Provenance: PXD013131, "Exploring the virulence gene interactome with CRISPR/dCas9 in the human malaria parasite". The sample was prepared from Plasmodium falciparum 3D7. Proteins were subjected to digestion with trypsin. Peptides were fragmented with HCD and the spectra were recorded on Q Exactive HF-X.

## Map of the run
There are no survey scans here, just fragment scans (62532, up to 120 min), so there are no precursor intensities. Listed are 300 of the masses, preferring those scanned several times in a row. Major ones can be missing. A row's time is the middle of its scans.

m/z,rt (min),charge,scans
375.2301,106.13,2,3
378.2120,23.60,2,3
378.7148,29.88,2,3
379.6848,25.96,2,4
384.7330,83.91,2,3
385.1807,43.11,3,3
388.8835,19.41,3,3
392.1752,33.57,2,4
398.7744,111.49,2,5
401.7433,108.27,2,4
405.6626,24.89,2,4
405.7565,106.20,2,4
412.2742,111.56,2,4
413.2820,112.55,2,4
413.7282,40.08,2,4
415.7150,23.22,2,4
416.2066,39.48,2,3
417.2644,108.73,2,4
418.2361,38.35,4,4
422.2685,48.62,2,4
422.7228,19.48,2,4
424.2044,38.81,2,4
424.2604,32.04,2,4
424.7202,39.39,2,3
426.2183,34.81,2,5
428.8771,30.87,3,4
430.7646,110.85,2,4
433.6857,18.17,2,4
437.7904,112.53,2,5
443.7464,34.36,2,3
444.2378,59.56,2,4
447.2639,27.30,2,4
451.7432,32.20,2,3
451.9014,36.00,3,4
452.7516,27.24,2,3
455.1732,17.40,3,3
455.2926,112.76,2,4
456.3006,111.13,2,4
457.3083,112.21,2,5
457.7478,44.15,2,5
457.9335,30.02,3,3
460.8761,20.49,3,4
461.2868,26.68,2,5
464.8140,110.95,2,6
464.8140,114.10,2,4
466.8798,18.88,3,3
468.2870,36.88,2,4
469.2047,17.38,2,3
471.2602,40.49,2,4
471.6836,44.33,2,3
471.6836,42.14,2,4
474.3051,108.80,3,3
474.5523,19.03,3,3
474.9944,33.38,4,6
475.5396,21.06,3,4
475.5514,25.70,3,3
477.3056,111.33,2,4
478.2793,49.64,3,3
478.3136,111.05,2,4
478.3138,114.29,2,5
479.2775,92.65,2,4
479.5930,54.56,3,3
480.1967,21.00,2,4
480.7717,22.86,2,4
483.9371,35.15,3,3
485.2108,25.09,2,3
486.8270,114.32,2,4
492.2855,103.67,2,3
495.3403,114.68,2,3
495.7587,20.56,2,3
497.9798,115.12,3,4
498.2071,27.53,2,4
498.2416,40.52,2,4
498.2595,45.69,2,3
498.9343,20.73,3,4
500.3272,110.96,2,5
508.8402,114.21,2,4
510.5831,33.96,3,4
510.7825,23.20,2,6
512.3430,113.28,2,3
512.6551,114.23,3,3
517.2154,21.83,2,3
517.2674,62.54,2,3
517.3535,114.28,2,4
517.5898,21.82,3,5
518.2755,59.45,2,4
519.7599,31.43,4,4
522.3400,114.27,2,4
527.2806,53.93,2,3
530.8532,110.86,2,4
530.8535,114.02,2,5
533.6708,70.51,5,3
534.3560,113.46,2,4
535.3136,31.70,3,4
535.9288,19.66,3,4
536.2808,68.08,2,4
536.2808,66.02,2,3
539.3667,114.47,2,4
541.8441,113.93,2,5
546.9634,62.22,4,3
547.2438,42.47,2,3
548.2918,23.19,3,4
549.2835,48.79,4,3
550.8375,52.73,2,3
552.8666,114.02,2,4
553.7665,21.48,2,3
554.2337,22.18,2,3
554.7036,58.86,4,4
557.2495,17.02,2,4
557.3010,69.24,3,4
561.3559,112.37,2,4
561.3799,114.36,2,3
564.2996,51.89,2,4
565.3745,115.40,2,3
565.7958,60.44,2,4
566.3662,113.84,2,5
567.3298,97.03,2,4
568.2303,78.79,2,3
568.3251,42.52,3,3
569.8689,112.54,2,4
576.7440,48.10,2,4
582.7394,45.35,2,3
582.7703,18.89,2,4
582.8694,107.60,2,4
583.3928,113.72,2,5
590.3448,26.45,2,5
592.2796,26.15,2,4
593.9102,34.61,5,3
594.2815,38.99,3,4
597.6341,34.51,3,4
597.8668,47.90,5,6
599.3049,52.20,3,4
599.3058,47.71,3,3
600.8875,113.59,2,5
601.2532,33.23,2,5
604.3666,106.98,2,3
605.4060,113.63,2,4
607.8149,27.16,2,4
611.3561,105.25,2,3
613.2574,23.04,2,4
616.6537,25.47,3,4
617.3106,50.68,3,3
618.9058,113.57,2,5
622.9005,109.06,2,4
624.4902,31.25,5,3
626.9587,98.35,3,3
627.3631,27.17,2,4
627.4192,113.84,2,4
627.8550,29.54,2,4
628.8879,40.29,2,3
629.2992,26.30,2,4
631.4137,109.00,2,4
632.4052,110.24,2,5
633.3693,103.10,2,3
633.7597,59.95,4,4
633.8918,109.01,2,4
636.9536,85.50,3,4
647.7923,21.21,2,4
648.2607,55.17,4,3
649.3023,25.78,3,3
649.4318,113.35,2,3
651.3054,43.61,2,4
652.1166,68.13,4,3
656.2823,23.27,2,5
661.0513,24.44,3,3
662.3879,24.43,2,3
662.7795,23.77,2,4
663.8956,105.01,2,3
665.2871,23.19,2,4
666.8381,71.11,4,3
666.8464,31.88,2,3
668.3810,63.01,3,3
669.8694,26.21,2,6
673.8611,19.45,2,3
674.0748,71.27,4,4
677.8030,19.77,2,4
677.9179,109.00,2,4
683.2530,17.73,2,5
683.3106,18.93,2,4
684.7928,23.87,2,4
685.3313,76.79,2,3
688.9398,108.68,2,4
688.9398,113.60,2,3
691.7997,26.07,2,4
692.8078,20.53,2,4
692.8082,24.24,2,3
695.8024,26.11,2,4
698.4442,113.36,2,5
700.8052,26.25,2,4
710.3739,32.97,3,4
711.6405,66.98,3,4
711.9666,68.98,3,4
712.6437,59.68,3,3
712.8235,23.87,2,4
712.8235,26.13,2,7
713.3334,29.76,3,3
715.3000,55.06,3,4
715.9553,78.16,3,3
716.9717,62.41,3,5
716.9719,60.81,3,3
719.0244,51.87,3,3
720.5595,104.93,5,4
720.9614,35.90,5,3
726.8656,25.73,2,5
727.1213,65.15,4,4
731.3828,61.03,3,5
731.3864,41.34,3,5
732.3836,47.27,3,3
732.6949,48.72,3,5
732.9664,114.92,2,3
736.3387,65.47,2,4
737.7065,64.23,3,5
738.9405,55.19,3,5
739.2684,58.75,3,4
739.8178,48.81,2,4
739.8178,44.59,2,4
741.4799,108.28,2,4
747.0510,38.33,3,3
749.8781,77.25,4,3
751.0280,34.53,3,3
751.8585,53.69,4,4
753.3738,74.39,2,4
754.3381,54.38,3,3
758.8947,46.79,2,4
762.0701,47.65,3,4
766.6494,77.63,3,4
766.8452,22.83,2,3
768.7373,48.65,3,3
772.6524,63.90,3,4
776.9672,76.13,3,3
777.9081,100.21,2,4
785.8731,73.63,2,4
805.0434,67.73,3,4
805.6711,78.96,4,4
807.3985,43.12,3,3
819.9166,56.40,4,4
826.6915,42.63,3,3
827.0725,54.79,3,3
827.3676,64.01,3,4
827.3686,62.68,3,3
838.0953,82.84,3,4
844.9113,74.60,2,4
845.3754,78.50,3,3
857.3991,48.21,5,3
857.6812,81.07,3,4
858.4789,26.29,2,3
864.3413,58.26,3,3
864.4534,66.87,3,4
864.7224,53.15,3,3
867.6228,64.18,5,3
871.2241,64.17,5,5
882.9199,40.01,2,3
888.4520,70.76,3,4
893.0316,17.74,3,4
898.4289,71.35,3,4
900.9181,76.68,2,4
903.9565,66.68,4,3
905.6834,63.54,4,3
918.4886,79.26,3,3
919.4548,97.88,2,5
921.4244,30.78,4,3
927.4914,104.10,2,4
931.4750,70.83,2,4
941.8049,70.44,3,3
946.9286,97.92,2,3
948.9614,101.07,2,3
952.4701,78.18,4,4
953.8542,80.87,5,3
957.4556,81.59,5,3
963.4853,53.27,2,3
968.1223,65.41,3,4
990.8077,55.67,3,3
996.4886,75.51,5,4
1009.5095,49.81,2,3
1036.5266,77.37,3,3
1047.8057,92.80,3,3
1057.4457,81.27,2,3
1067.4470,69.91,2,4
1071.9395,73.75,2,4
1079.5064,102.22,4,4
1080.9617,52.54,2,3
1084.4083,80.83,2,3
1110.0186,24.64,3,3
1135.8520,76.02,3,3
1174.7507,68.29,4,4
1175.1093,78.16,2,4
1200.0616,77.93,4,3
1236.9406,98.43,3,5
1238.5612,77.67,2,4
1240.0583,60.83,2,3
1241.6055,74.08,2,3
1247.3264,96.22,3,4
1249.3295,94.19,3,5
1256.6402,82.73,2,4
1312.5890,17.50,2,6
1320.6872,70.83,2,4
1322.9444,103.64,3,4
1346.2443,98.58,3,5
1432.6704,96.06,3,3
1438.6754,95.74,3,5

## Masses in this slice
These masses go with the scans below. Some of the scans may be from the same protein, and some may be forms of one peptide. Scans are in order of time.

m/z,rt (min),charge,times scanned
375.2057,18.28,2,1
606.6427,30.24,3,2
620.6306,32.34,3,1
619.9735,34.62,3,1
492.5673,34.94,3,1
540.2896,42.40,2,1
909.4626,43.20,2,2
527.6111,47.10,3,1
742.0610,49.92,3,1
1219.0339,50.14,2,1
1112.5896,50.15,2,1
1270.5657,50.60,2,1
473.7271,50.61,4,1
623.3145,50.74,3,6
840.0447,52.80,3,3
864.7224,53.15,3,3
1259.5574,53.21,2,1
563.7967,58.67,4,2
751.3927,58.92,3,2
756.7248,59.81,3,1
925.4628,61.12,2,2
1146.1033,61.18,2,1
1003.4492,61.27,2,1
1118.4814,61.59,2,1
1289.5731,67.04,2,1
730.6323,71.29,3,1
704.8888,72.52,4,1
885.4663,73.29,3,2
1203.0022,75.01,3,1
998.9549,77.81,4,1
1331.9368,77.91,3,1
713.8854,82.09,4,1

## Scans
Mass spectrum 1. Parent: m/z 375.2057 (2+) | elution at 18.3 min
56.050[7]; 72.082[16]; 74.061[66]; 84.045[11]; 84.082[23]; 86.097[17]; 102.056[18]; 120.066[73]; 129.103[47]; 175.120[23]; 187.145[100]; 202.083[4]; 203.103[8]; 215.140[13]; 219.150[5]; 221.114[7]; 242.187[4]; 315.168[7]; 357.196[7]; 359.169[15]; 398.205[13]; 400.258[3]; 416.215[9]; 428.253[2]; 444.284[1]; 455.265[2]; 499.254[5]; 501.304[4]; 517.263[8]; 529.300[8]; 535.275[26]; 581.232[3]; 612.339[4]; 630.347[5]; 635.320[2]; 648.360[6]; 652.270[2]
Hits: {"TLKGETT": "high"}
Fragment assignments: 120.066: y1, 221.114: y2, 535.275: y5, 648.360: y6, 215.140: b2, 400.258: b4, 529.300: b5, 630.347: b6, 102.056: y1-H2O, 203.103: y2-H2O, 517.263: y5-H2O, 612.339: b6-H2O, 74.061: a1, 187.145: a2, 501.304: a5, 242.187: int(LK), 315.168: int(KGE), 416.215: int(KGET), 428.253: int(LKGE), 84.045: E-H2O immonium, 84.082: K-NH3 immonium, 86.097: L/I immonium

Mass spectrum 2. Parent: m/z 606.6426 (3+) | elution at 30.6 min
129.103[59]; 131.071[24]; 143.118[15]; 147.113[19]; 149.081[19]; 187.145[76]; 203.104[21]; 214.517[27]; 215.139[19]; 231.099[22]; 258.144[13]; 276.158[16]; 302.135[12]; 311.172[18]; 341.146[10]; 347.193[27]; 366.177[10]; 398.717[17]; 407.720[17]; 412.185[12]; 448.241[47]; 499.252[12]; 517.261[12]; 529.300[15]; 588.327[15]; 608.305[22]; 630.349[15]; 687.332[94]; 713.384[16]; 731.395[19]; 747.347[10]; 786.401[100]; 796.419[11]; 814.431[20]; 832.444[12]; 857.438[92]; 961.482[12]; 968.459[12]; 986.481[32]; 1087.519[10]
Against scan 1, the neutral mass is about 1068.51 Da heavier. The peaks in common include scan 1's b2, b5 and b6.
Hits: {"TLKGETTTEAVD[-18.0106]AATAEK": "fairly high"}
Fragment assignments: 147.113: y1, 276.158: y2, 347.193: y3, 448.241: y4, 687.332: y7, 786.401: y8, 857.438: y9, 986.481: y10, 215.139: b2, 529.300: b5, 630.349: b6, 731.395: b7, 832.444: b8, 961.482: b9, 129.103: y1-H2O, 258.144: y2-H2O, 713.384: b7-H2O, 814.431: b8-H2O, 407.720: b8-H2O^2, 187.145: a2, 203.104: int(TT), 231.099: int(ET), 302.135: int(TEA), 341.146: int(D[-18.0106]AAT)

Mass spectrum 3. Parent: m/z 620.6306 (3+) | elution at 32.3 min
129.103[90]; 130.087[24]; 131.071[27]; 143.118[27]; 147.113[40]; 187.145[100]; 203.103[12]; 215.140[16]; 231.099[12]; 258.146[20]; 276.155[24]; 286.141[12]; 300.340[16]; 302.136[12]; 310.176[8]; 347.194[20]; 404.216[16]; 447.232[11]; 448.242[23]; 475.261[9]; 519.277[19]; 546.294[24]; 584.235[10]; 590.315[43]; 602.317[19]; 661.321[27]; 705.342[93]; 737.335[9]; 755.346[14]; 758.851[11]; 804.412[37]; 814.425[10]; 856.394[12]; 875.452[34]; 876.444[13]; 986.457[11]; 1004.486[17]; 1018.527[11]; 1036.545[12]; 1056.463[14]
Relative to scan 2, the neutral mass is about 41.96 Da heavier. Shared peaks include scan 2's b2, y1, y2, y3 and y4.
Hits: {"TLKGETTTEAVDAATAEK, carrying an aluminium ion in place of three protons (+23.958 Da) at an undetermined site": "fairly high"}
Fragment assignments: 147.113: y1, 276.155: y2, 347.194: y3, 448.242: y4, 519.277: y5, 590.315: y6, 705.342: y7, 804.412: y8, 875.452: y9, 1004.486: y10, 215.140: b2, 755.346: b7, 856.394: b8, 129.103: y1-H2O, 130.087: y1-NH3, 258.146: y2-H2O, 737.335: b7-H2O, 187.145: a2, 203.103: int(TT), 231.099: int(TE), 286.141: int(AVD), 302.136: int(TEA)

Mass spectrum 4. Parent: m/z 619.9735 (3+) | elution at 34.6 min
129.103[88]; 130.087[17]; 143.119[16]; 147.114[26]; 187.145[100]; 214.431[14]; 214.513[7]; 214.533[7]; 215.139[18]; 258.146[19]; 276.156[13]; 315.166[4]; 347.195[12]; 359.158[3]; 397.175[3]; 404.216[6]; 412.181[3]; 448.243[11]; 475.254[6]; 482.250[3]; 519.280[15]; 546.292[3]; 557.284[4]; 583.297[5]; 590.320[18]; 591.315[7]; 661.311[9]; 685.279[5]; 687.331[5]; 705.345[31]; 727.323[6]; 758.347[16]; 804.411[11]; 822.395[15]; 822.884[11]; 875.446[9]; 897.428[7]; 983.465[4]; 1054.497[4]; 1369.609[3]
Compared with scan 3, this peptide measures about 1.97 Da lighter. The peaks in common include that scan's y2, y3, y4, y5, y6, y7, y8 and y9.
Hits: {"TLKGETTTEAVDAATAEK plus a sodium ion in place of a proton (+21.982 Da), site not determined": "fairly high"}
Fragment assignments: 147.114: y1, 276.156: y2, 347.195: y3, 448.243: y4, 519.280: y5, 590.320: y6, 705.345: y7, 804.411: y8, 875.446: y9, 758.347: y15^2, 822.395: y16^2, 215.139: b2, 983.465: b9, 1054.497: b10, 129.103: y1-H2O, 130.087: y1-NH3, 258.146: y2-H2O, 687.331: y7-H2O, 661.311: b13-H2O^2, 187.145: a2, 315.166: int(AATA), 359.158: int(DAAT)

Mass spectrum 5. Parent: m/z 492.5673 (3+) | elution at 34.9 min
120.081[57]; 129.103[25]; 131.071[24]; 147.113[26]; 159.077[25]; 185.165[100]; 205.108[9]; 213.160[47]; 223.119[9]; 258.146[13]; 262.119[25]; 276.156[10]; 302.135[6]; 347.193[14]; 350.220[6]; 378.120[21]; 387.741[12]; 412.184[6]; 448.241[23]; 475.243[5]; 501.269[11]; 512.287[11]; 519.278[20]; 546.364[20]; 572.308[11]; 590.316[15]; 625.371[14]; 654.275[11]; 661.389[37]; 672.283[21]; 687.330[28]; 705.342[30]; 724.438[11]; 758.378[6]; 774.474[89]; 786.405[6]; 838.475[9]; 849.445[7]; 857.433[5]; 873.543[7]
Hits: {"GET[-18.0106]TTEAVDAATAEK": "very low", "GETT[-18.0106]TEAVDAATAEK": "very low", "GETTT[-18.0106]EAVDAATAEK": "very low", "GE[-18.0106]TTTEAVDAATAEK": "very low"}
These differ only in where the modification sits.
Fragment assignments (top candidate): 147.113: y1, 276.156: y2, 347.193: y3, 448.241: y4, 519.278: y5, 590.316: y6, 705.342: y7, 672.283: b7, 129.103: y1-H2O, 258.146: y2-H2O, 501.269: y5-H2O, 572.308: y6-H2O, 687.330: y7-H2O, 786.405: y8-H2O, 857.433: y9-H2O, 654.275: b7-H2O, 159.077: a2, 302.135: int(TEA)

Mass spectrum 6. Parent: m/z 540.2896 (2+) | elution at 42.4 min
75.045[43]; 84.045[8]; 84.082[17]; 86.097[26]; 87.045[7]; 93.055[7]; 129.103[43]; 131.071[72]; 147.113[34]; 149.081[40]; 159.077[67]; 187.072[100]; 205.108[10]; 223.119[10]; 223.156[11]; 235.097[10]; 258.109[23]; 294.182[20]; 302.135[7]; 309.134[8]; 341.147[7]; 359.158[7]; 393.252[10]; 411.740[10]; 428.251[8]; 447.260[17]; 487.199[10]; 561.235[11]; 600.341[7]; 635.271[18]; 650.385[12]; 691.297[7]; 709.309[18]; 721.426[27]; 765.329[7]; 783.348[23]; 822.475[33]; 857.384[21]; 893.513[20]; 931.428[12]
Hits: {"DAATAEKVFK": "high"}
Fragment assignments: 147.113: y1, 294.182: y2, 393.252: y3, 650.385: y5, 721.426: y6, 822.475: y7, 411.740: y7^2, 893.513: y8, 447.260: y8^2, 187.072: b2, 258.109: b3, 359.158: b4, 129.103: y1-H2O, 341.147: b4-H2O, 159.077: a2, 302.135: int(TAE), 428.251: int(AEKV), 84.045: E-H2O immonium, 84.082: K-NH3 immonium

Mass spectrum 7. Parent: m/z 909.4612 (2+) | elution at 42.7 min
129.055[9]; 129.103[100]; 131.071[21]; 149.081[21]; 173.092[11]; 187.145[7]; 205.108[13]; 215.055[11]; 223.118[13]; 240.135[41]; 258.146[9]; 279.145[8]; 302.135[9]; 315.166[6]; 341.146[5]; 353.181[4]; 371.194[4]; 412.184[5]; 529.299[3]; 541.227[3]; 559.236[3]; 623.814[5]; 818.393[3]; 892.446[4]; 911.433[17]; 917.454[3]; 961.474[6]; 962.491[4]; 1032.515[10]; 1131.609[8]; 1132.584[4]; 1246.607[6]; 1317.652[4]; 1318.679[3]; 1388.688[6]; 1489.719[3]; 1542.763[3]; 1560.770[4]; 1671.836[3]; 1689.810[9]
Hits: unassigned

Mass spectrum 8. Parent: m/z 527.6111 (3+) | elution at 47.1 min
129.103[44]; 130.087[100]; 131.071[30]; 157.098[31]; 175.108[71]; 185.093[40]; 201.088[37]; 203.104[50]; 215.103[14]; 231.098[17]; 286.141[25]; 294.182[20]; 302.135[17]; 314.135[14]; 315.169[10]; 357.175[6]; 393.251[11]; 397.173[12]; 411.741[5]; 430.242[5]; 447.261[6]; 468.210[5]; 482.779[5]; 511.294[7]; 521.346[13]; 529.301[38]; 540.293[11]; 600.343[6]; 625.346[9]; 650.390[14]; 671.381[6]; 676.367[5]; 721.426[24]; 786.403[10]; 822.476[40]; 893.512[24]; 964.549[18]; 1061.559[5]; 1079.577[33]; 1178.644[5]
Relative to scan 6, this peptide measures about 501.25 Da heavier. The peaks in common include that scan's y2, y3, y5, y6, y7, y7^2, y8 and y8^2.
Hits: {"TTEAVDAATAEKVFK": "high"}
Fragment assignments: 294.182: y2, 393.251: y3, 521.346: y4, 650.390: y5, 721.426: y6, 822.476: y7, 411.741: y7^2, 893.512: y8, 447.261: y8^2, 964.549: y9, 482.779: y9^2, 1079.577: y10, 540.293: y10^2, 1178.644: y11, 625.346: y12^2, 203.104: b2, 129.103: y1-H2O, 130.087: y1-NH3, 1061.559: y10-H2O, 185.093: b2-H2O, 314.135: b3-H2O, 175.108: a2, 201.088: int(EA), 215.103: int(VD), 231.098: int(TE), 286.141: int(AVD), 302.135: int(TEA), 315.169: int(AATA)

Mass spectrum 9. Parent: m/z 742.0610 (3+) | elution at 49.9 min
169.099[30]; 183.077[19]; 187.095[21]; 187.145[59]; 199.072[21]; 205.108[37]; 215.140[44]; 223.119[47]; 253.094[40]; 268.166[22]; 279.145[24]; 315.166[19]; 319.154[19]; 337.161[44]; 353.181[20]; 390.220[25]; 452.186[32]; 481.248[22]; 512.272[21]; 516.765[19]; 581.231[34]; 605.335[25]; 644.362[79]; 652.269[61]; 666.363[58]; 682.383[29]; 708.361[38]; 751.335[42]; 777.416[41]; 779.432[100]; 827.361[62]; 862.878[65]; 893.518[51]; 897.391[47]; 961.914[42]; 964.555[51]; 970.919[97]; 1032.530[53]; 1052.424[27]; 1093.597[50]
Hits: no reliable match

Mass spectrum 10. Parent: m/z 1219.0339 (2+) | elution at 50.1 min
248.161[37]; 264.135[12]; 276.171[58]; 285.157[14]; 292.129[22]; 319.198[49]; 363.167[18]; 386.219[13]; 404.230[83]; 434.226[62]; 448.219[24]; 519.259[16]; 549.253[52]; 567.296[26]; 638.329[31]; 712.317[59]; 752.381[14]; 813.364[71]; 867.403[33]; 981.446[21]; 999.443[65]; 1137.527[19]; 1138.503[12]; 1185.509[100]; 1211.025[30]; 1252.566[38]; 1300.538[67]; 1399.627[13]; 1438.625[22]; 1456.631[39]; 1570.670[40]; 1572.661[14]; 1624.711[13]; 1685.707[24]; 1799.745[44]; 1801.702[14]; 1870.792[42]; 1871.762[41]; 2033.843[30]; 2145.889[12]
Hits: {"FKQYANDNGVDGEWTYDDATK": "high"}
Fragment assignments: 248.161: y2, 319.198: y3, 434.226: y4, 549.253: y5, 712.317: y6, 813.364: y7, 999.443: y8, 1185.509: y10, 1300.538: y11, 1456.631: y13, 1570.670: y14, 1685.707: y15, 1799.745: y16, 1870.792: y17, 2033.843: y18, 276.171: b2, 404.230: b3, 567.296: b4, 638.329: b5, 752.381: b6, 867.403: b7, 981.446: b8, 1137.527: b10, 1252.566: b11, 1438.625: b13, 1624.711: b14, 386.219: b3-H2O, 264.135: int(QY-CO), 292.129: int(QY), 363.167: int(QYA)

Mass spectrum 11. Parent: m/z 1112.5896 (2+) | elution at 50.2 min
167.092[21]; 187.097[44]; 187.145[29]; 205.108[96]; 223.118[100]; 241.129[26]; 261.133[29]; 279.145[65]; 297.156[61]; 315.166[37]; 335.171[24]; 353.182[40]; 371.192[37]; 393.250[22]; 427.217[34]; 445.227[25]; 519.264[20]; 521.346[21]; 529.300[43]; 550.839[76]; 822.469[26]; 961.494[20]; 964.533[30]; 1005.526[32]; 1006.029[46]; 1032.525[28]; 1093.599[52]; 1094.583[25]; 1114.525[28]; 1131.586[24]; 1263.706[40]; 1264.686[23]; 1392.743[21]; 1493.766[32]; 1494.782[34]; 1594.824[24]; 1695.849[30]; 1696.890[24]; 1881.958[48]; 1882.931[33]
Hits: no peptide assigned

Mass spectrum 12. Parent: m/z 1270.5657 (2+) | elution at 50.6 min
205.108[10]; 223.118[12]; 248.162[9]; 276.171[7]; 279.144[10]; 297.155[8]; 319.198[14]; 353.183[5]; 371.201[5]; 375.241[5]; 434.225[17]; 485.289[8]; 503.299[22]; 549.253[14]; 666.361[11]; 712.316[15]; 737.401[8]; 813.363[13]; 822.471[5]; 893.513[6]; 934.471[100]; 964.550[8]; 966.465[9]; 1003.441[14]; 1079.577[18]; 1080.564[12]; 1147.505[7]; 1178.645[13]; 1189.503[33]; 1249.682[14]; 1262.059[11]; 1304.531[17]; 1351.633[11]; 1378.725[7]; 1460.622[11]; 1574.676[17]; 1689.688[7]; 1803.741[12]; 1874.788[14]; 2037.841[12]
Relative to scan 10, the neutral mass is about 103.06 Da heavier. Shared peaks include that scan's y2, y3, y4, y5, y6 and y7.
Hits: {"VFKQYANDNGVDGEW[+3.9949]TYDDATK": "fairly high"}
Fragment assignments: 248.162: y2, 319.198: y3, 434.225: y4, 549.253: y5, 712.316: y6, 813.363: y7, 1003.441: y8, 1189.503: y10, 1304.531: y11, 1460.622: y13, 1574.676: y14, 1689.688: y15, 1803.741: y16, 1874.788: y17, 2037.841: y18, 1147.505: y20^2, 375.241: b3, 503.299: b4, 666.361: b5, 737.401: b6, 966.465: b8, 1351.633: b12, 485.289: b4-H2O, 1262.059: precursor-NH3^2, 276.171: int(FK)

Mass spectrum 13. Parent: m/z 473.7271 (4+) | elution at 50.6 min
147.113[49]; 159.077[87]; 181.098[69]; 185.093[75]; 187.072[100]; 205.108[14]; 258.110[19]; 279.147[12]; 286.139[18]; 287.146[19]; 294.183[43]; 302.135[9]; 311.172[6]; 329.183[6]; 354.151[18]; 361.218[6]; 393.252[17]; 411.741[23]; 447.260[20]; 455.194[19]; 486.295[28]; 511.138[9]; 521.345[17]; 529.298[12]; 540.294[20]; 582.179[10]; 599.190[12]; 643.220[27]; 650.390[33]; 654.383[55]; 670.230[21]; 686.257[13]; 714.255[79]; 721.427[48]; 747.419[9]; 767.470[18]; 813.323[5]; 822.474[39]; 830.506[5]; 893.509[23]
Against scan 8, this peptide measures about 311.07 Da heavier. The peaks in common include that scan's y4, y5, y6, y7, y7^2, y8, y8^2 and y10^2.
Hits: {"GETTTEAVDAATAEKVFK with an aluminium ion in place of three protons (+23.958 Da); the site is not settled": "fairly high"}
Fragment assignments: 147.113: y1, 294.183: y2, 393.252: y3, 521.345: y4, 650.390: y5, 721.427: y6, 361.218: y6^2, 822.474: y7, 411.741: y7^2, 893.509: y8, 447.260: y8^2, 540.294: y10^2, 187.072: b2, 643.220: b6, 714.255: b7, 813.323: b8, 159.077: a2, 686.257: a7, 258.110: int(DAA), 286.139: int(AVD), 302.135: int(TAE), 311.172: int(AEK-H2O), 329.183: int(AEK)

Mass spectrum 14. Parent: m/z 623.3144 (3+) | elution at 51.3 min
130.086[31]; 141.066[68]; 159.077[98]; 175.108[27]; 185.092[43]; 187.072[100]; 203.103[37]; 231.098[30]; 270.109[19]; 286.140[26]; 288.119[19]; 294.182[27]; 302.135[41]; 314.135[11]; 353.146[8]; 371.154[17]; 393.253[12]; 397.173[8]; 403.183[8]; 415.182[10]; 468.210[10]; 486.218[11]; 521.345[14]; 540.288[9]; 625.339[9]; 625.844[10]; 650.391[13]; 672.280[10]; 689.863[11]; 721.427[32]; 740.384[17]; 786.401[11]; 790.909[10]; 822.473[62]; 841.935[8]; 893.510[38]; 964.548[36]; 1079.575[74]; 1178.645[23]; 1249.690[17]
Compared with scan 13, the neutral mass is about 23.96 Da lighter. Recurring here: scan 13's y2, y3, y4, y5, y6, y7, y8 and y10^2.
Hits: {"GETTTEAVDAATAEKVFK": "high"}
Fragment assignments: 294.182: y2, 393.253: y3, 521.345: y4, 650.391: y5, 721.427: y6, 822.473: y7, 893.510: y8, 964.548: y9, 1079.575: y10, 540.288: y10^2, 1178.645: y11, 1249.690: y12, 625.339: y12^2, 689.863: y13^2, 740.384: y14^2, 790.909: y15^2, 187.072: b2, 288.119: b3, 130.086: y1-NH3, 270.109: b3-H2O, 371.154: b4-H2O, 672.280: b7-H2O, 159.077: a2, 175.108: int(TT-CO), 185.092: int(TT-H2O), 203.103: int(TT), 231.098: int(ET), 286.140: int(AVD), 302.135: int(TEA), 403.183: int(TTEA), 415.182: int(EAVD), 625.844: y12^2 isotope

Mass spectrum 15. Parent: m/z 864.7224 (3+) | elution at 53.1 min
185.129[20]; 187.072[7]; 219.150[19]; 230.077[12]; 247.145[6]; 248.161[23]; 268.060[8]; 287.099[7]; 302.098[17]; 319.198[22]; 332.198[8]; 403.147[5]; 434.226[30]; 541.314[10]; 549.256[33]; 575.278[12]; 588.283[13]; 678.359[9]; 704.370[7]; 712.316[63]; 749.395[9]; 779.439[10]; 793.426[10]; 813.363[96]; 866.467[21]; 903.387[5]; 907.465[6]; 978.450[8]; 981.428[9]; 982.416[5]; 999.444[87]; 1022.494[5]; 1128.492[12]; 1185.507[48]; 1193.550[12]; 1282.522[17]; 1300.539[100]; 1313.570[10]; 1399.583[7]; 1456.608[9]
Against scan 12, this peptide measures about 52.03 Da heavier. The peaks in common include scan 12's y2, y3, y4, y5, y6 and y7.
Hits: {"VFK[+56.0262]QYANDNGVDGEWTYDDATK": "fairly high"}
Fragment assignments: 248.161: y2, 319.198: y3, 434.226: y4, 549.256: y5, 712.316: y6, 813.363: y7, 999.444: y8, 1128.492: y9, 1185.507: y10, 1300.539: y11, 247.145: b2, 793.426: b6, 907.465: b7, 1022.494: b8, 1193.550: b10, 981.428: y8-H2O, 982.416: y8-NH3, 1282.522: y11-H2O, 541.314: b4-H2O, 588.283: b10-H2O^2, 219.150: a2, 187.072: int(GE), 230.077: int(ND), 287.099: int(DNG), 302.098: int(DGE), 332.198: int(FK[+56.0262]), 403.147: int(DDAT)

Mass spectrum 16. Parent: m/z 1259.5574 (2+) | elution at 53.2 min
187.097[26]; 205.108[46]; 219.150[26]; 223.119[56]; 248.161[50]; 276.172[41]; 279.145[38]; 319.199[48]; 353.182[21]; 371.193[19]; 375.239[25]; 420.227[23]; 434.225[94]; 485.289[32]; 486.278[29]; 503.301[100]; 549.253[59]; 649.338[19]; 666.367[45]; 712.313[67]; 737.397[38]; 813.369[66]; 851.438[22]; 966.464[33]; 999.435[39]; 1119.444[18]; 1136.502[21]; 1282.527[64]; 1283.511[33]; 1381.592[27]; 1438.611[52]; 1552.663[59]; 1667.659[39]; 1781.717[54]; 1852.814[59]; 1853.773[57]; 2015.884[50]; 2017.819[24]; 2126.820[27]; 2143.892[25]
Against scan 12, the neutral mass is about 22.02 Da lighter. Recurring here: that scan's b6, b8, y2, y3, y4, y5, y6 and y7. Moved by the same mass: scan 12's y11 to 1282.527, y13 to 1438.611, y14 to 1552.663, y15 to 1667.659, y16 to 1781.717.
Hits: {"VFKQYANDNGVD[-18.0106]GEWTYDDATK": "low", "VFKQYANDNGVDGE[-18.0106]WTYDDATK": "very low"}
These differ only in where the modification sits.
Fragment assignments (top candidate): 248.161: y2, 319.199: y3, 434.225: y4, 549.253: y5, 712.313: y6, 813.369: y7, 999.435: y8, 1282.527: y11, 1381.592: y12, 1438.611: y13, 1552.663: y14, 1667.659: y15, 1781.717: y16, 2143.892: y19, 1136.502: y20^2, 375.239: b3, 503.301: b4, 666.367: b5, 737.397: b6, 851.438: b7, 966.464: b8, 2126.820: y19-NH3, 485.289: b4-H2O, 486.278: b4-NH3, 649.338: b5-NH3, 219.150: a2, 276.172: int(FK), 420.227: int(KQY)

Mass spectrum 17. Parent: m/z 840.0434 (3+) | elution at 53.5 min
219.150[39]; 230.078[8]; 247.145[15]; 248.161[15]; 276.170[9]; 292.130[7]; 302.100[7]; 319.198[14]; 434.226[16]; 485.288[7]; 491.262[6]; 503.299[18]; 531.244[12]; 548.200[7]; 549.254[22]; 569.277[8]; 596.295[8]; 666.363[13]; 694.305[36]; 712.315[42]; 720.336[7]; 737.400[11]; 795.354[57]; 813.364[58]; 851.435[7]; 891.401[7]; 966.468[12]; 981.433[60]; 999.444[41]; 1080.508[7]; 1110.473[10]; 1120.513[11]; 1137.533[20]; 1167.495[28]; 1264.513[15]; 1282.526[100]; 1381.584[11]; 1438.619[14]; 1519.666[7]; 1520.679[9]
Hits: no peptide assigned

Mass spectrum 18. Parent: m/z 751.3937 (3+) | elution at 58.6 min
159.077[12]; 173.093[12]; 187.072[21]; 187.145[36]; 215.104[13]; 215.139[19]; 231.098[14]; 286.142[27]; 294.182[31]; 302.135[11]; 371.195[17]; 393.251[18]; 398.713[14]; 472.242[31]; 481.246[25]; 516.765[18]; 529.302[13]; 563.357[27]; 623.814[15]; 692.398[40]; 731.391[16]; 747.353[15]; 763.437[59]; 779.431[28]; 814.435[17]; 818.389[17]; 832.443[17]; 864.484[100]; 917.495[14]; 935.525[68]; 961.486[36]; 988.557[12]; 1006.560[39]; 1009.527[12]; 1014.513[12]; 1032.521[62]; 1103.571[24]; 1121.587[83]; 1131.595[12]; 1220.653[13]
Against scan 2, the neutral mass is about 434.25 Da heavier. Recurring here: scan 2's b2, b5, b7, b8 and b9. Moved by the same mass: that scan's y7 to 1121.587 (y10 here), y8 to 1220.653 (y11 here).
Hits: {"TLKGETTTEAVDAATAEK[+42.0106]VFK": "fairly high"}
Fragment assignments: 294.182: y2, 393.251: y3, 563.357: y4, 692.398: y5, 763.437: y6, 864.484: y7, 935.525: y8, 1006.560: y9, 1121.587: y10, 1220.653: y11, 215.139: b2, 529.302: b5, 731.391: b7, 832.443: b8, 961.486: b9, 481.246: b9^2, 1032.521: b10, 516.765: b10^2, 1131.595: b11, 623.814: b12^2, 988.557: y9-H2O, 1103.571: y10-H2O, 814.435: b8-H2O, 472.242: b9-H2O^2, 1014.513: b10-H2O, 187.145: a2, 159.077: int(GE-CO), 173.093: int(AT), 187.072: int(GE), 215.104: int(VD), 231.098: int(ET), 286.142: int(AVD), 302.135: int(TEA), 371.195: int(AEK[+42.0106])

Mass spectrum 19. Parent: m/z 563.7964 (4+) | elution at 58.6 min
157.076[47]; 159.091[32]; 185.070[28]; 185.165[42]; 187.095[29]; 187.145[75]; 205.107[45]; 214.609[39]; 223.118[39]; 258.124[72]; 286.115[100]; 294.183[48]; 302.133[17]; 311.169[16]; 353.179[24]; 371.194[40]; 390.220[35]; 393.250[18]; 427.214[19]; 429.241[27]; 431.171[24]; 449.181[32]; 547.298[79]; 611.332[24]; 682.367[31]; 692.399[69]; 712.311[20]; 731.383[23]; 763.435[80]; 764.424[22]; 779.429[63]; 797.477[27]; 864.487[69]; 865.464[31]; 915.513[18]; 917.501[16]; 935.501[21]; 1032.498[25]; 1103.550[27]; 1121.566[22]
Hits: {"TLKGETTTEAVDAATAEK[+42.0106]VFK": "low"}
Fragment assignments: 294.183: y2, 393.250: y3, 692.399: y5, 763.435: y6, 864.487: y7, 935.501: y8, 1121.566: y10, 731.383: b7, 917.501: y8-H2O, 187.145: a2, 302.133: int(TEA), 353.179: int(AEK[+42.0106]-H2O), 371.194: int(AEK[+42.0106])

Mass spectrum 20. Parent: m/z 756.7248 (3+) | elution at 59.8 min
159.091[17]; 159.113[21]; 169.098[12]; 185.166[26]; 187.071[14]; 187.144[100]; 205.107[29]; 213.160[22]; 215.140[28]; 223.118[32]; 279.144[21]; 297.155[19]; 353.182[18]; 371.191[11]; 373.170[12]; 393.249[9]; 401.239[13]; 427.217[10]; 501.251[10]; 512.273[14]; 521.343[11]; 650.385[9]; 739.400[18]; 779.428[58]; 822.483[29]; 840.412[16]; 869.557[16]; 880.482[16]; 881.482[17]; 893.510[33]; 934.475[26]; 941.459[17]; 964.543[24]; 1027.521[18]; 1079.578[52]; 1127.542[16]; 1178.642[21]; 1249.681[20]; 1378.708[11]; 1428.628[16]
Against scan 14, the neutral mass is about 400.23 Da heavier. Recurring here: scan 14's y4, y5, y7, y8, y9, y10, y11 and y12.
Hits: {"TLK[+58.0055]GETTTEAVDAATAEKVFK": "medium"}
Fragment assignments: 393.249: y3, 521.343: y4, 650.385: y5, 822.483: y7, 893.510: y8, 964.543: y9, 1079.578: y10, 1178.642: y11, 1249.681: y12, 1378.708: y13, 934.475: y18^2, 1027.521: y19^2, 215.140: b2, 401.239: b3, 501.251: b9-H2O^2, 187.144: a2, 187.071: int(GE), 373.170: int(K[+58.0055]GE)

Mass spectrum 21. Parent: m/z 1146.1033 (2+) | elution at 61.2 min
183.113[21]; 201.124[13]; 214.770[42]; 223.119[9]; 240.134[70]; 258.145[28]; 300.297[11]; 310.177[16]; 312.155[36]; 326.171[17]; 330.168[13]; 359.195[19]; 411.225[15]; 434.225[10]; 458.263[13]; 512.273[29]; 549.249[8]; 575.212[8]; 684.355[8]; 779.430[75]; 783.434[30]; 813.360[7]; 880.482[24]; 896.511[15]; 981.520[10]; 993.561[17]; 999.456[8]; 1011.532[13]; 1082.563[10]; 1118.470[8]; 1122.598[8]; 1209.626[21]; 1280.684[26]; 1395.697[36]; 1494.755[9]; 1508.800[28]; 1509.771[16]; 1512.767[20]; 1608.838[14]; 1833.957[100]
Hits: {"VTEKPEVIDASELTPAVTTYK": "high"}
Fragment assignments: 310.177: y2, 411.225: y3, 512.273: y4, 779.430: y7, 880.482: y8, 993.561: y9, 1122.598: y10, 1209.626: y11, 1280.684: y12, 1395.697: y13, 1508.800: y14, 1833.957: y17, 981.520: y18^2, 201.124: b2, 330.168: b3, 458.263: b4, 684.355: b6, 783.434: b7, 896.511: b8, 1011.532: b9, 1082.563: b10, 1512.767: b14, 183.113: b2-H2O, 312.155: b3-H2O, 1494.755: b14-H2O, 240.134: int(EK-H2O), 258.145: int(EK), 326.171: int(PEV), 359.195: int(TEK)

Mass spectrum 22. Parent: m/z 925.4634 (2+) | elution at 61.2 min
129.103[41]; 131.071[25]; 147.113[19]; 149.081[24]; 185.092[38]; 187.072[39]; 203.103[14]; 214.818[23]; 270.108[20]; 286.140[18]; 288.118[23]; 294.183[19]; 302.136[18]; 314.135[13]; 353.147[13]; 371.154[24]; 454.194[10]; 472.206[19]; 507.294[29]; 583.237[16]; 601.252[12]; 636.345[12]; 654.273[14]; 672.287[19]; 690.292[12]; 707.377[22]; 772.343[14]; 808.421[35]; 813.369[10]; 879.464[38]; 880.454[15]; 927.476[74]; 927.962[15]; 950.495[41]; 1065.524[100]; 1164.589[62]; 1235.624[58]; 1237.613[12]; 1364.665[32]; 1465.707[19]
Hits: {"GETT[-18.0106]TEAVDAATAEKVFK": "very low"}
Fragment assignments: 147.113: y1, 294.183: y2, 187.072: b2, 288.118: b3, 371.154: b4, 472.206: b5, 601.252: b6, 672.287: b7, 129.103: y1-H2O, 270.108: b3-H2O, 353.147: b4-H2O, 454.194: b5-H2O, 583.237: b6-H2O, 654.273: b7-H2O, 286.140: int(TT[-18.0106]T), 302.136: int(TEA), 314.135: int(ETT[-18.0106])

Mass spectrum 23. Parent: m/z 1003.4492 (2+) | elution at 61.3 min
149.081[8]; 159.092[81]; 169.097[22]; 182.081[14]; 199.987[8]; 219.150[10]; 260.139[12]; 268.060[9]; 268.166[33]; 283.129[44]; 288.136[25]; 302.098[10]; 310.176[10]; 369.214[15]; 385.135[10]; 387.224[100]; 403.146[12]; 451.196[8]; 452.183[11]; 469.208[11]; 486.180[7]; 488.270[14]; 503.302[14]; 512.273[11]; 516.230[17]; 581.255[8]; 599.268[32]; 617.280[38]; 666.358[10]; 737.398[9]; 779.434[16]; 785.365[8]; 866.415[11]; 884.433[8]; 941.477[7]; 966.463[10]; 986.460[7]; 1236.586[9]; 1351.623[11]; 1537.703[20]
Compared with scan 12, the neutral mass is about 534.23 Da lighter. Recurring here: scan 12's b4, b5, b6, b8 and b12. Moved by the same mass: that scan's y8 to 469.208 (y3 here).
Hits: {"VFKQYANDNGVDGEWTY": "high"}
Fragment assignments: 182.081: y1, 283.129: y2, 469.208: y3, 503.302: b4, 666.358: b5, 737.398: b6, 966.463: b8, 1236.586: b11, 1351.623: b12, 1537.703: b14, 451.196: y3-H2O, 219.150: a2, 302.098: int(DGE), 159.092: W immonium

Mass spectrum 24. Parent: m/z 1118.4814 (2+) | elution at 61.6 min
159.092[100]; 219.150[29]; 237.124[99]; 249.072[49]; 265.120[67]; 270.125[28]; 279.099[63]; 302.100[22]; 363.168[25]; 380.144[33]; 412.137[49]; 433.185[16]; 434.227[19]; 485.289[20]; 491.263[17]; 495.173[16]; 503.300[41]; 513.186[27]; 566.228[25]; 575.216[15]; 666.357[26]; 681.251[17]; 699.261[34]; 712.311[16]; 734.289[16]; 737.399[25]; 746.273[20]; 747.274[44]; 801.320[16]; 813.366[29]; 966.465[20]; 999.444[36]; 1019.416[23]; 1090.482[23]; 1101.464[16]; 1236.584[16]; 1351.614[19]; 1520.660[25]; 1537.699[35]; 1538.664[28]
Relative to scan 23, this peptide measures about 230.06 Da heavier. Recurring here: that scan's b4, b5, b6, b8, b11, b12 and b14. Shifted by that mass: that scan's y1 to 412.137 (y3 here), y2 to 513.186 (y4 here), y3 to 699.261 (y5 here).
Hits: {"VFKQYANDNGVDGEWTYDD": "high"}
Fragment assignments: 249.072: y2, 412.137: y3, 513.186: y4, 699.261: y5, 503.300: b4, 666.357: b5, 737.399: b6, 966.465: b8, 1236.584: b11, 1351.614: b12, 1537.699: b14, 495.173: y4-H2O, 681.251: y5-H2O, 485.289: b4-H2O, 1520.660: b14-NH3, 219.150: a2, 237.124: int(TY-CO), 265.120: int(TY), 279.099: int(YD), 302.100: int(DGE), 363.168: int(QYA), 380.144: int(TYD), 491.263: int(KQYA), 566.228: int(WTYD), 159.092: W immonium

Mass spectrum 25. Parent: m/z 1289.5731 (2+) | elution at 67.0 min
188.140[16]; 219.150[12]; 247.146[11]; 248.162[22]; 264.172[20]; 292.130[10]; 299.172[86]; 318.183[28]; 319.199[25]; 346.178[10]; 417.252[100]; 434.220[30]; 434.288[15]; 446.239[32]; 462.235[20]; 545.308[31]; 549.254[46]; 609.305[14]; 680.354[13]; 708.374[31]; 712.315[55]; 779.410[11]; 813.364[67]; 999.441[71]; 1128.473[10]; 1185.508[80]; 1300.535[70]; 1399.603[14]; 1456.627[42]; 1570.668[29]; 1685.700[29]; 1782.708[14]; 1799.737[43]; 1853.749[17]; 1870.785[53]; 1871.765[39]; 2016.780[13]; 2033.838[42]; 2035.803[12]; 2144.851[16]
Relative to scan 15, the neutral mass is about 14.01 Da lighter. Shared peaks include that scan's y3, y4, y5, y6, y7, y8, y10 and y11. Shifted by that mass: that scan's b6 to 779.410.
Hits: {"VFK[+42.0106]QYANDNGVDGEWTYDDATK": "fairly high"}
Fragment assignments: 248.162: y2, 319.199: y3, 434.220: y4, 549.254: y5, 712.315: y6, 813.364: y7, 999.441: y8, 1185.508: y10, 1300.535: y11, 1399.603: y12, 1456.627: y13, 1570.668: y14, 1685.700: y15, 1799.737: y16, 1870.785: y17, 2033.838: y18, 247.146: b2, 417.252: b3, 545.308: b4, 708.374: b5, 779.410: b6, 1782.708: y16-NH3, 1853.749: y17-NH3, 219.150: a2, 292.130: int(QY), 299.172: int(K[+42.0106]Q), 318.183: int(FK[+42.0106]), 446.239: int(FK[+42.0106]Q), 462.235: int(K[+42.0106]QY), 609.305: int(FK[+42.0106]QY)

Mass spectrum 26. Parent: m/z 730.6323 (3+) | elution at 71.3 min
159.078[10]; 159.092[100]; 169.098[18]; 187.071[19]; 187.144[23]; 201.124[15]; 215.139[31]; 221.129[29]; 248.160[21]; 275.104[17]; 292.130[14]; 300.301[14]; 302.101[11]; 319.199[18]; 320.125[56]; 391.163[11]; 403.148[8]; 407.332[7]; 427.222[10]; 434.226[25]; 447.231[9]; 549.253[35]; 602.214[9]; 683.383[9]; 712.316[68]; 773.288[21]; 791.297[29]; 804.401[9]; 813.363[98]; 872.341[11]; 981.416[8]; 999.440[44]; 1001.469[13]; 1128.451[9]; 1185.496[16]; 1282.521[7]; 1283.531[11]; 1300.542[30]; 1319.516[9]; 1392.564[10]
Compared with scan 10, the neutral mass is about 247.18 Da lighter. Recurring here: scan 10's y2, y3, y4, y5, y6, y7, y8 and y11. Moved by the same mass: scan 10's b4 to 320.125 (b2 here).
Hits: {"[+27.9949]-QYANDNGVDGEWTYDDATK": "fairly high"}
Fragment assignments: 248.160: y2, 319.199: y3, 434.226: y4, 549.253: y5, 712.316: y6, 813.363: y7, 999.440: y8, 1300.542: y11, 320.125: b2, 391.163: b3, 791.297: b7, 1282.521: y11-H2O, 773.288: b7-H2O, 292.130: a2, 159.078: int(GE-CO), 187.071: int(GE), 302.101: int(DGE), 403.148: int(DDAT), 159.092: W immonium, 1283.531: y11-H2O isotope

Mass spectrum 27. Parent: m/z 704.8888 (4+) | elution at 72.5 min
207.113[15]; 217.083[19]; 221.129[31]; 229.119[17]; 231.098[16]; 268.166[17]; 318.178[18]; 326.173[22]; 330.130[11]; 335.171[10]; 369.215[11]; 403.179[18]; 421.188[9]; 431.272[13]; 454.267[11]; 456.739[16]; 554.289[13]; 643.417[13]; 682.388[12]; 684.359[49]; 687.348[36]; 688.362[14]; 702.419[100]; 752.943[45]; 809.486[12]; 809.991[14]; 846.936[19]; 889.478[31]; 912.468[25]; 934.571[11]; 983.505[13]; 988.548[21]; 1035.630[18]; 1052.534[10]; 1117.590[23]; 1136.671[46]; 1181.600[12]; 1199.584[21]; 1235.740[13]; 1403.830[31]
Hits: {"TEKPEVIDASELTPAVTTYKLVINGK": "high"}
Fragment assignments: 318.178: y3, 643.417: y6, 934.571: y8, 1035.630: y9, 1136.671: y10, 1235.740: y11, 1403.830: y13, 702.419: y13^2, 752.943: y14^2, 809.486: y15^2, 231.098: b2, 684.359: b6, 912.468: b8, 456.739: b8^2, 983.505: b9, 1199.584: b11, 1052.534: b10-H2O, 217.083: int(SE), 229.119: int(EV), 268.166: int(PAV), 326.173: int(PEV), 369.215: int(TPAV), 454.267: int(KPEV), 809.991: y15^2 isotope

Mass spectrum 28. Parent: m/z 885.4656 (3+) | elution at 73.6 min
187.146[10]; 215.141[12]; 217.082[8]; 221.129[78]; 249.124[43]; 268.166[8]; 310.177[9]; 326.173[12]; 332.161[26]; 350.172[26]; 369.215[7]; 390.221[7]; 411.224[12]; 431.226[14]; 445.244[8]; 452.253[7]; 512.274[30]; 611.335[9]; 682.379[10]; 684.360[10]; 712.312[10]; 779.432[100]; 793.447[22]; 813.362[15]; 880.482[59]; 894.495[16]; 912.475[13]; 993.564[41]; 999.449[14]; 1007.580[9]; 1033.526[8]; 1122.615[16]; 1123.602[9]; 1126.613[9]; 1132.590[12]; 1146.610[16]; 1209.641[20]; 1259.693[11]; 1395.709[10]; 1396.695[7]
Hits: {"TFTVTE[+14.0157]KPEVIDASELTPAVTTYK": "very low", "TFTVTEKPE[+14.0157]VIDASELTPAVTTYK": "very low", "TFTVTEK[+14.0157]PEVIDASELTPAVTTYK": "very low"}
These differ only in where the modification sits.
Fragment assignments (top candidate): 310.177: y2, 411.224: y3, 512.274: y4, 682.379: y6, 779.432: y7, 390.221: y7^2, 880.482: y8, 993.564: y9, 1122.615: y10, 1209.641: y11, 1395.709: y13, 249.124: b2, 350.172: b3, 1146.610: b10, 1259.693: b11, 332.161: b3-H2O, 431.226: b4-H2O, 221.129: a2, 187.146: int(LT-CO), 215.141: int(LT), 217.082: int(SE), 268.166: int(PAV), 326.173: int(PEV), 369.215: int(E[+14.0157]KP)

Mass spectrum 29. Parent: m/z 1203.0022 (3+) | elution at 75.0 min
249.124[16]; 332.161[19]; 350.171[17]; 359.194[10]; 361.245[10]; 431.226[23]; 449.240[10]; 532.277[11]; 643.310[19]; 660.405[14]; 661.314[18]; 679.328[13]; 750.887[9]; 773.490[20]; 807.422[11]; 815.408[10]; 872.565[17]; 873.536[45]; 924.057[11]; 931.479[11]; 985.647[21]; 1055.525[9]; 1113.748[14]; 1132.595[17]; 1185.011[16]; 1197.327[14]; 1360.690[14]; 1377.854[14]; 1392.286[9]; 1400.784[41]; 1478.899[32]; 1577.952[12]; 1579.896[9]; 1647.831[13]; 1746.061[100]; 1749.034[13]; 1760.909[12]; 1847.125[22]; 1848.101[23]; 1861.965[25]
Hits: {"TFTVTEKPEVIDASELTPAVTTYKLVINGKTLK": "high"}
Fragment assignments: 361.245: y3, 660.405: y6, 773.490: y7, 872.565: y8, 985.647: y9, 1113.748: y10, 1377.854: y12, 1478.899: y13, 1577.952: y14, 1746.061: y16, 873.536: y16^2, 1847.125: y17, 924.057: y17^2, 1400.784: y26^2, 1579.896: y29^2, 249.124: b2, 350.171: b3, 449.240: b4, 679.328: b6, 807.422: b7, 1132.595: b10, 1360.690: b12, 1647.831: b15, 1760.909: b16, 1861.965: b17, 931.479: b17^2, 1392.286: y26-NH3^2, 332.161: b3-H2O, 431.226: b4-H2O, 532.277: b5-H2O, 661.314: b6-H2O, 750.887: b14-H2O^2, 815.408: b15-H2O^2, 1197.327: precursor-NH3^3, 359.194: int(TEK)

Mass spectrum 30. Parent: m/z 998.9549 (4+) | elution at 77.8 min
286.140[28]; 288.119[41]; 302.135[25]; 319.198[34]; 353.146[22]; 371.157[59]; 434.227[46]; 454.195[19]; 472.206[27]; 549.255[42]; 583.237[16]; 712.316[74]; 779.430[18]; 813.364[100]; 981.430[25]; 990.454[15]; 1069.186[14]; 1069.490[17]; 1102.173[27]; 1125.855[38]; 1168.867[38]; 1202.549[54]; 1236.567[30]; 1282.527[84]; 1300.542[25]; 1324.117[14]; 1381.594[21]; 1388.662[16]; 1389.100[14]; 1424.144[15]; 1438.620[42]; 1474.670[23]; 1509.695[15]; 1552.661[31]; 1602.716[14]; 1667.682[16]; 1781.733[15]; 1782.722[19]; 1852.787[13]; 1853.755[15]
Hits: {"GETTTEAVDAATAEKVFKQYANDNGVD[-18.0106]GEWTYDDATK": "very low", "GETTTEAVDAATAEKVFKQYANDNGVDGE[-18.0106]WTYDDATK": "very low"}
These differ only in where the modification sits.
Fragment assignments (top candidate): 319.198: y3, 434.227: y4, 549.255: y5, 712.316: y6, 813.364: y7, 1282.527: y11, 1381.594: y12, 1438.620: y13, 1552.661: y14, 1667.682: y15, 1781.733: y16, 1852.787: y17, 1509.695: y27^2, 1602.716: y29^2, 288.119: b3, 981.430: y8-H2O, 371.157: b4-H2O, 472.206: b5-H2O, 1424.144: b28-H2O^2, 286.140: int(AVD), 302.135: int(TEA), 1782.722: y16 isotope

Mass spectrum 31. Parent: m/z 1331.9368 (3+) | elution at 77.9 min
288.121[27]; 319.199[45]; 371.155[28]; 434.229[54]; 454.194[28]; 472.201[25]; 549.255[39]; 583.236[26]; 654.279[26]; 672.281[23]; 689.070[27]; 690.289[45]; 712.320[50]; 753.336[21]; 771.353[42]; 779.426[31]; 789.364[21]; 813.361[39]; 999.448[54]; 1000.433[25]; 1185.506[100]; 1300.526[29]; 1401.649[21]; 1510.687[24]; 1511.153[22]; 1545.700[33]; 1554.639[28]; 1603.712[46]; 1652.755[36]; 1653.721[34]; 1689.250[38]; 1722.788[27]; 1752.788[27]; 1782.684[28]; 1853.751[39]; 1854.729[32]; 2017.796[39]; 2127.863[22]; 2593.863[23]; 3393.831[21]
Hits: {"GETTTEAVDAATAEKVFKQYAN[-17.0265]DNGVDGEWTYDDATK": "very low", "GETTTEAVDAATAEKVFKQYANDN[-17.0265]GVDGEWTYDDATK": "very low"}
These differ only in where the modification sits.
Fragment assignments (top candidate): 319.199: y3, 434.229: y4, 549.255: y5, 712.320: y6, 813.361: y7, 999.448: y8, 1185.506: y10, 1300.526: y11, 1782.684: y16, 1853.751: y17, 1545.700: y28^2, 1652.755: y30^2, 1752.788: y32^2, 288.121: b3, 690.289: b7, 789.364: b8, 2127.863: y19-NH3, 371.155: b4-H2O, 472.201: b5-H2O, 672.281: b7-H2O, 771.353: b8-H2O

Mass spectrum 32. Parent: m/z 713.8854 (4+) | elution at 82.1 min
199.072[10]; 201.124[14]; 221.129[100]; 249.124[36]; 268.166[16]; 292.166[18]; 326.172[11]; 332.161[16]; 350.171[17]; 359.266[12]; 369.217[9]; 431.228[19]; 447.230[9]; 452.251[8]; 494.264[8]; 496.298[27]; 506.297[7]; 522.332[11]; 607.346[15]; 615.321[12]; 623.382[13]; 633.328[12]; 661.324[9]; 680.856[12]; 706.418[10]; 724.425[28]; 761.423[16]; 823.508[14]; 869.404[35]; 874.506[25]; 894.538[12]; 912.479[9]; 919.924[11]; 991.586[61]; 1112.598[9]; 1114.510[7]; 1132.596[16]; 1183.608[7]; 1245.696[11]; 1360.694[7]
Against scan 29, the neutral mass is about 754.47 Da lighter. The peaks in common include that scan's b2, b3, b10 and b12. Moved by the same mass, divided by the ion's charge: scan 29's y10 to 359.266 (y3 here), y12 to 623.382 (y5 here), y13 to 724.425 (y6 here), y16 to 991.586 (y9 here), y16^2 to 496.298 (y9^2 here).
Hits: {"TFTVTEKPEVIDASELTPAVTTYKLV": "high"}
Fragment assignments: 359.266: y3, 522.332: y4, 623.382: y5, 724.425: y6, 823.508: y7, 894.538: y8, 991.586: y9, 496.298: y9^2, 249.124: b2, 350.171: b3, 1132.596: b10, 1245.696: b11, 1360.694: b12, 680.856: b12^2, 912.479: b25^3, 706.418: y6-H2O, 332.161: b3-H2O, 431.228: b4-H2O, 661.324: b6-H2O, 221.129: a2, 201.124: int(TV), 268.166: int(PAV), 292.166: int(YK), 326.172: int(PEV), 369.217: int(TPAV), 494.264: int(TTYK), 506.297: int(TYKL), 633.328: int(PAVTTY)

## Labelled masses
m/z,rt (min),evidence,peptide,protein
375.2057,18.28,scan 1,TLKGETT,"spg of Streptococcus sp., a contaminant"
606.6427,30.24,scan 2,TLKGETTTEAVD[-18.0106]AATAEK,"spg of Streptococcus sp., a contaminant"
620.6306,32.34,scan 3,"TLKGETTTEAVDAATAEK plus an aluminium ion in place of three protons (+23.958 Da), site not determined","spg of Streptococcus sp., a contaminant"
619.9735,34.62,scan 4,"TLKGETTTEAVDAATAEK and a sodium ion in place of a proton (+21.982 Da), position not fixed by the fragments","spg of Streptococcus sp., a contaminant"
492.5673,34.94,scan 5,GET[-18.0106]TTEAVDAATAEK (only a guess),"spg of Streptococcus sp., a contaminant, if the peptide is right"
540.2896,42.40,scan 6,DAATAEKVFK,"spg of Streptococcus sp., a contaminant"
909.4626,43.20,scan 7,unknown,-
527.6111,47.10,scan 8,TTEAVDAATAEKVFK,"spg of Streptococcus sp., a contaminant"
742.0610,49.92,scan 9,unknown,-
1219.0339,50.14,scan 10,FKQYANDNGVDGEWTYDDATK,"spg of Streptococcus sp., a contaminant"
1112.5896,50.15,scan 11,unknown,-
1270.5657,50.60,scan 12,VFKQYANDNGVDGEW[+3.9949]TYDDATK,"spg of Streptococcus sp., a contaminant"
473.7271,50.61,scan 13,GETTTEAVDAATAEKVFK with an aluminium ion in place of three protons (+23.958 Da); the site is not settled,"spg of Streptococcus sp., a contaminant"
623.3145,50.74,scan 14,GETTTEAVDAATAEKVFK,"spg of Streptococcus sp., a contaminant"
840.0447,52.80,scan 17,unknown,-
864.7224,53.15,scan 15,VFK[+56.0262]QYANDNGVDGEWTYDDATK,"spg of Streptococcus sp., a contaminant"
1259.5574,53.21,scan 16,VFKQYANDNGVD[-18.0106]GEWTYDDATK (site uncertain),"spg of Streptococcus sp., a contaminant"
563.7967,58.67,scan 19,TLKGETTTEAVDAATAEK[+42.0106]VFK (only a guess),"spg of Streptococcus sp., a contaminant, if the peptide is right"
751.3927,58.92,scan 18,TLKGETTTEAVDAATAEK[+42.0106]VFK,"spg of Streptococcus sp., a contaminant"
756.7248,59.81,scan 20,TLK[+58.0055]GETTTEAVDAATAEKVFK (uncertain),"spg of Streptococcus sp., a contaminant, if the peptide is right"
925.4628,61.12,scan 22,GETT[-18.0106]TEAVDAATAEKVFK (only a guess),"spg of Streptococcus sp., a contaminant, if the peptide is right"
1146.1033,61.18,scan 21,VTEKPEVIDASELTPAVTTYK,"spg of Streptococcus sp., a contaminant"
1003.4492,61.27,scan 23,VFKQYANDNGVDGEWTY,"spg of Streptococcus sp., a contaminant"
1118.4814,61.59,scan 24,VFKQYANDNGVDGEWTYDD,"spg of Streptococcus sp., a contaminant"
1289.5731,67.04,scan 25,VFK[+42.0106]QYANDNGVDGEWTYDDATK,"spg of Streptococcus sp., a contaminant"
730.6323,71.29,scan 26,[+27.9949]-QYANDNGVDGEWTYDDATK,"spg of Streptococcus sp., a contaminant"
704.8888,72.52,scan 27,TEKPEVIDASELTPAVTTYKLVINGK,"spg of Streptococcus sp., a contaminant"
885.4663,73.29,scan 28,TFTVTE[+14.0157]KPEVIDASELTPAVTTYK (only a guess),"spg of Streptococcus sp., a contaminant, if the peptide is right"
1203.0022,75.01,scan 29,TFTVTEKPEVIDASELTPAVTTYKLVINGKTLK,"spg of Streptococcus sp., a contaminant"
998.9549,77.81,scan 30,GETTTEAVDAATAEKVFKQYANDNGVD[-18.0106]GEWTYDDATK (only a guess),"spg of Streptococcus sp., a contaminant, if the peptide is right"
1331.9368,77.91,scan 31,GETTTEAVDAATAEKVFKQYAN[-17.0265]DNGVDGEWTYDDATK (only a guess),"spg of Streptococcus sp., a contaminant, if the peptide is right"
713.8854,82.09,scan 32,TFTVTEKPEVIDASELTPAVTTYKLV,"spg of Streptococcus sp., a contaminant"

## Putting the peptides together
- Scans 1, 2, 3, 4, 6, 8, 10, 12, 13, 14, 15, 16, 18, 21, 23, 24, 25, 26, 27, 29 and 32: 15 peptides of Immunoglobulin G-binding protein G (spg, P06654, Streptococcus sp.), a common contaminant. These scans cover residues 237-309 of its 448 residues. Scans 5, 19, 20, 22, 28, 30 and 31 may belong here too.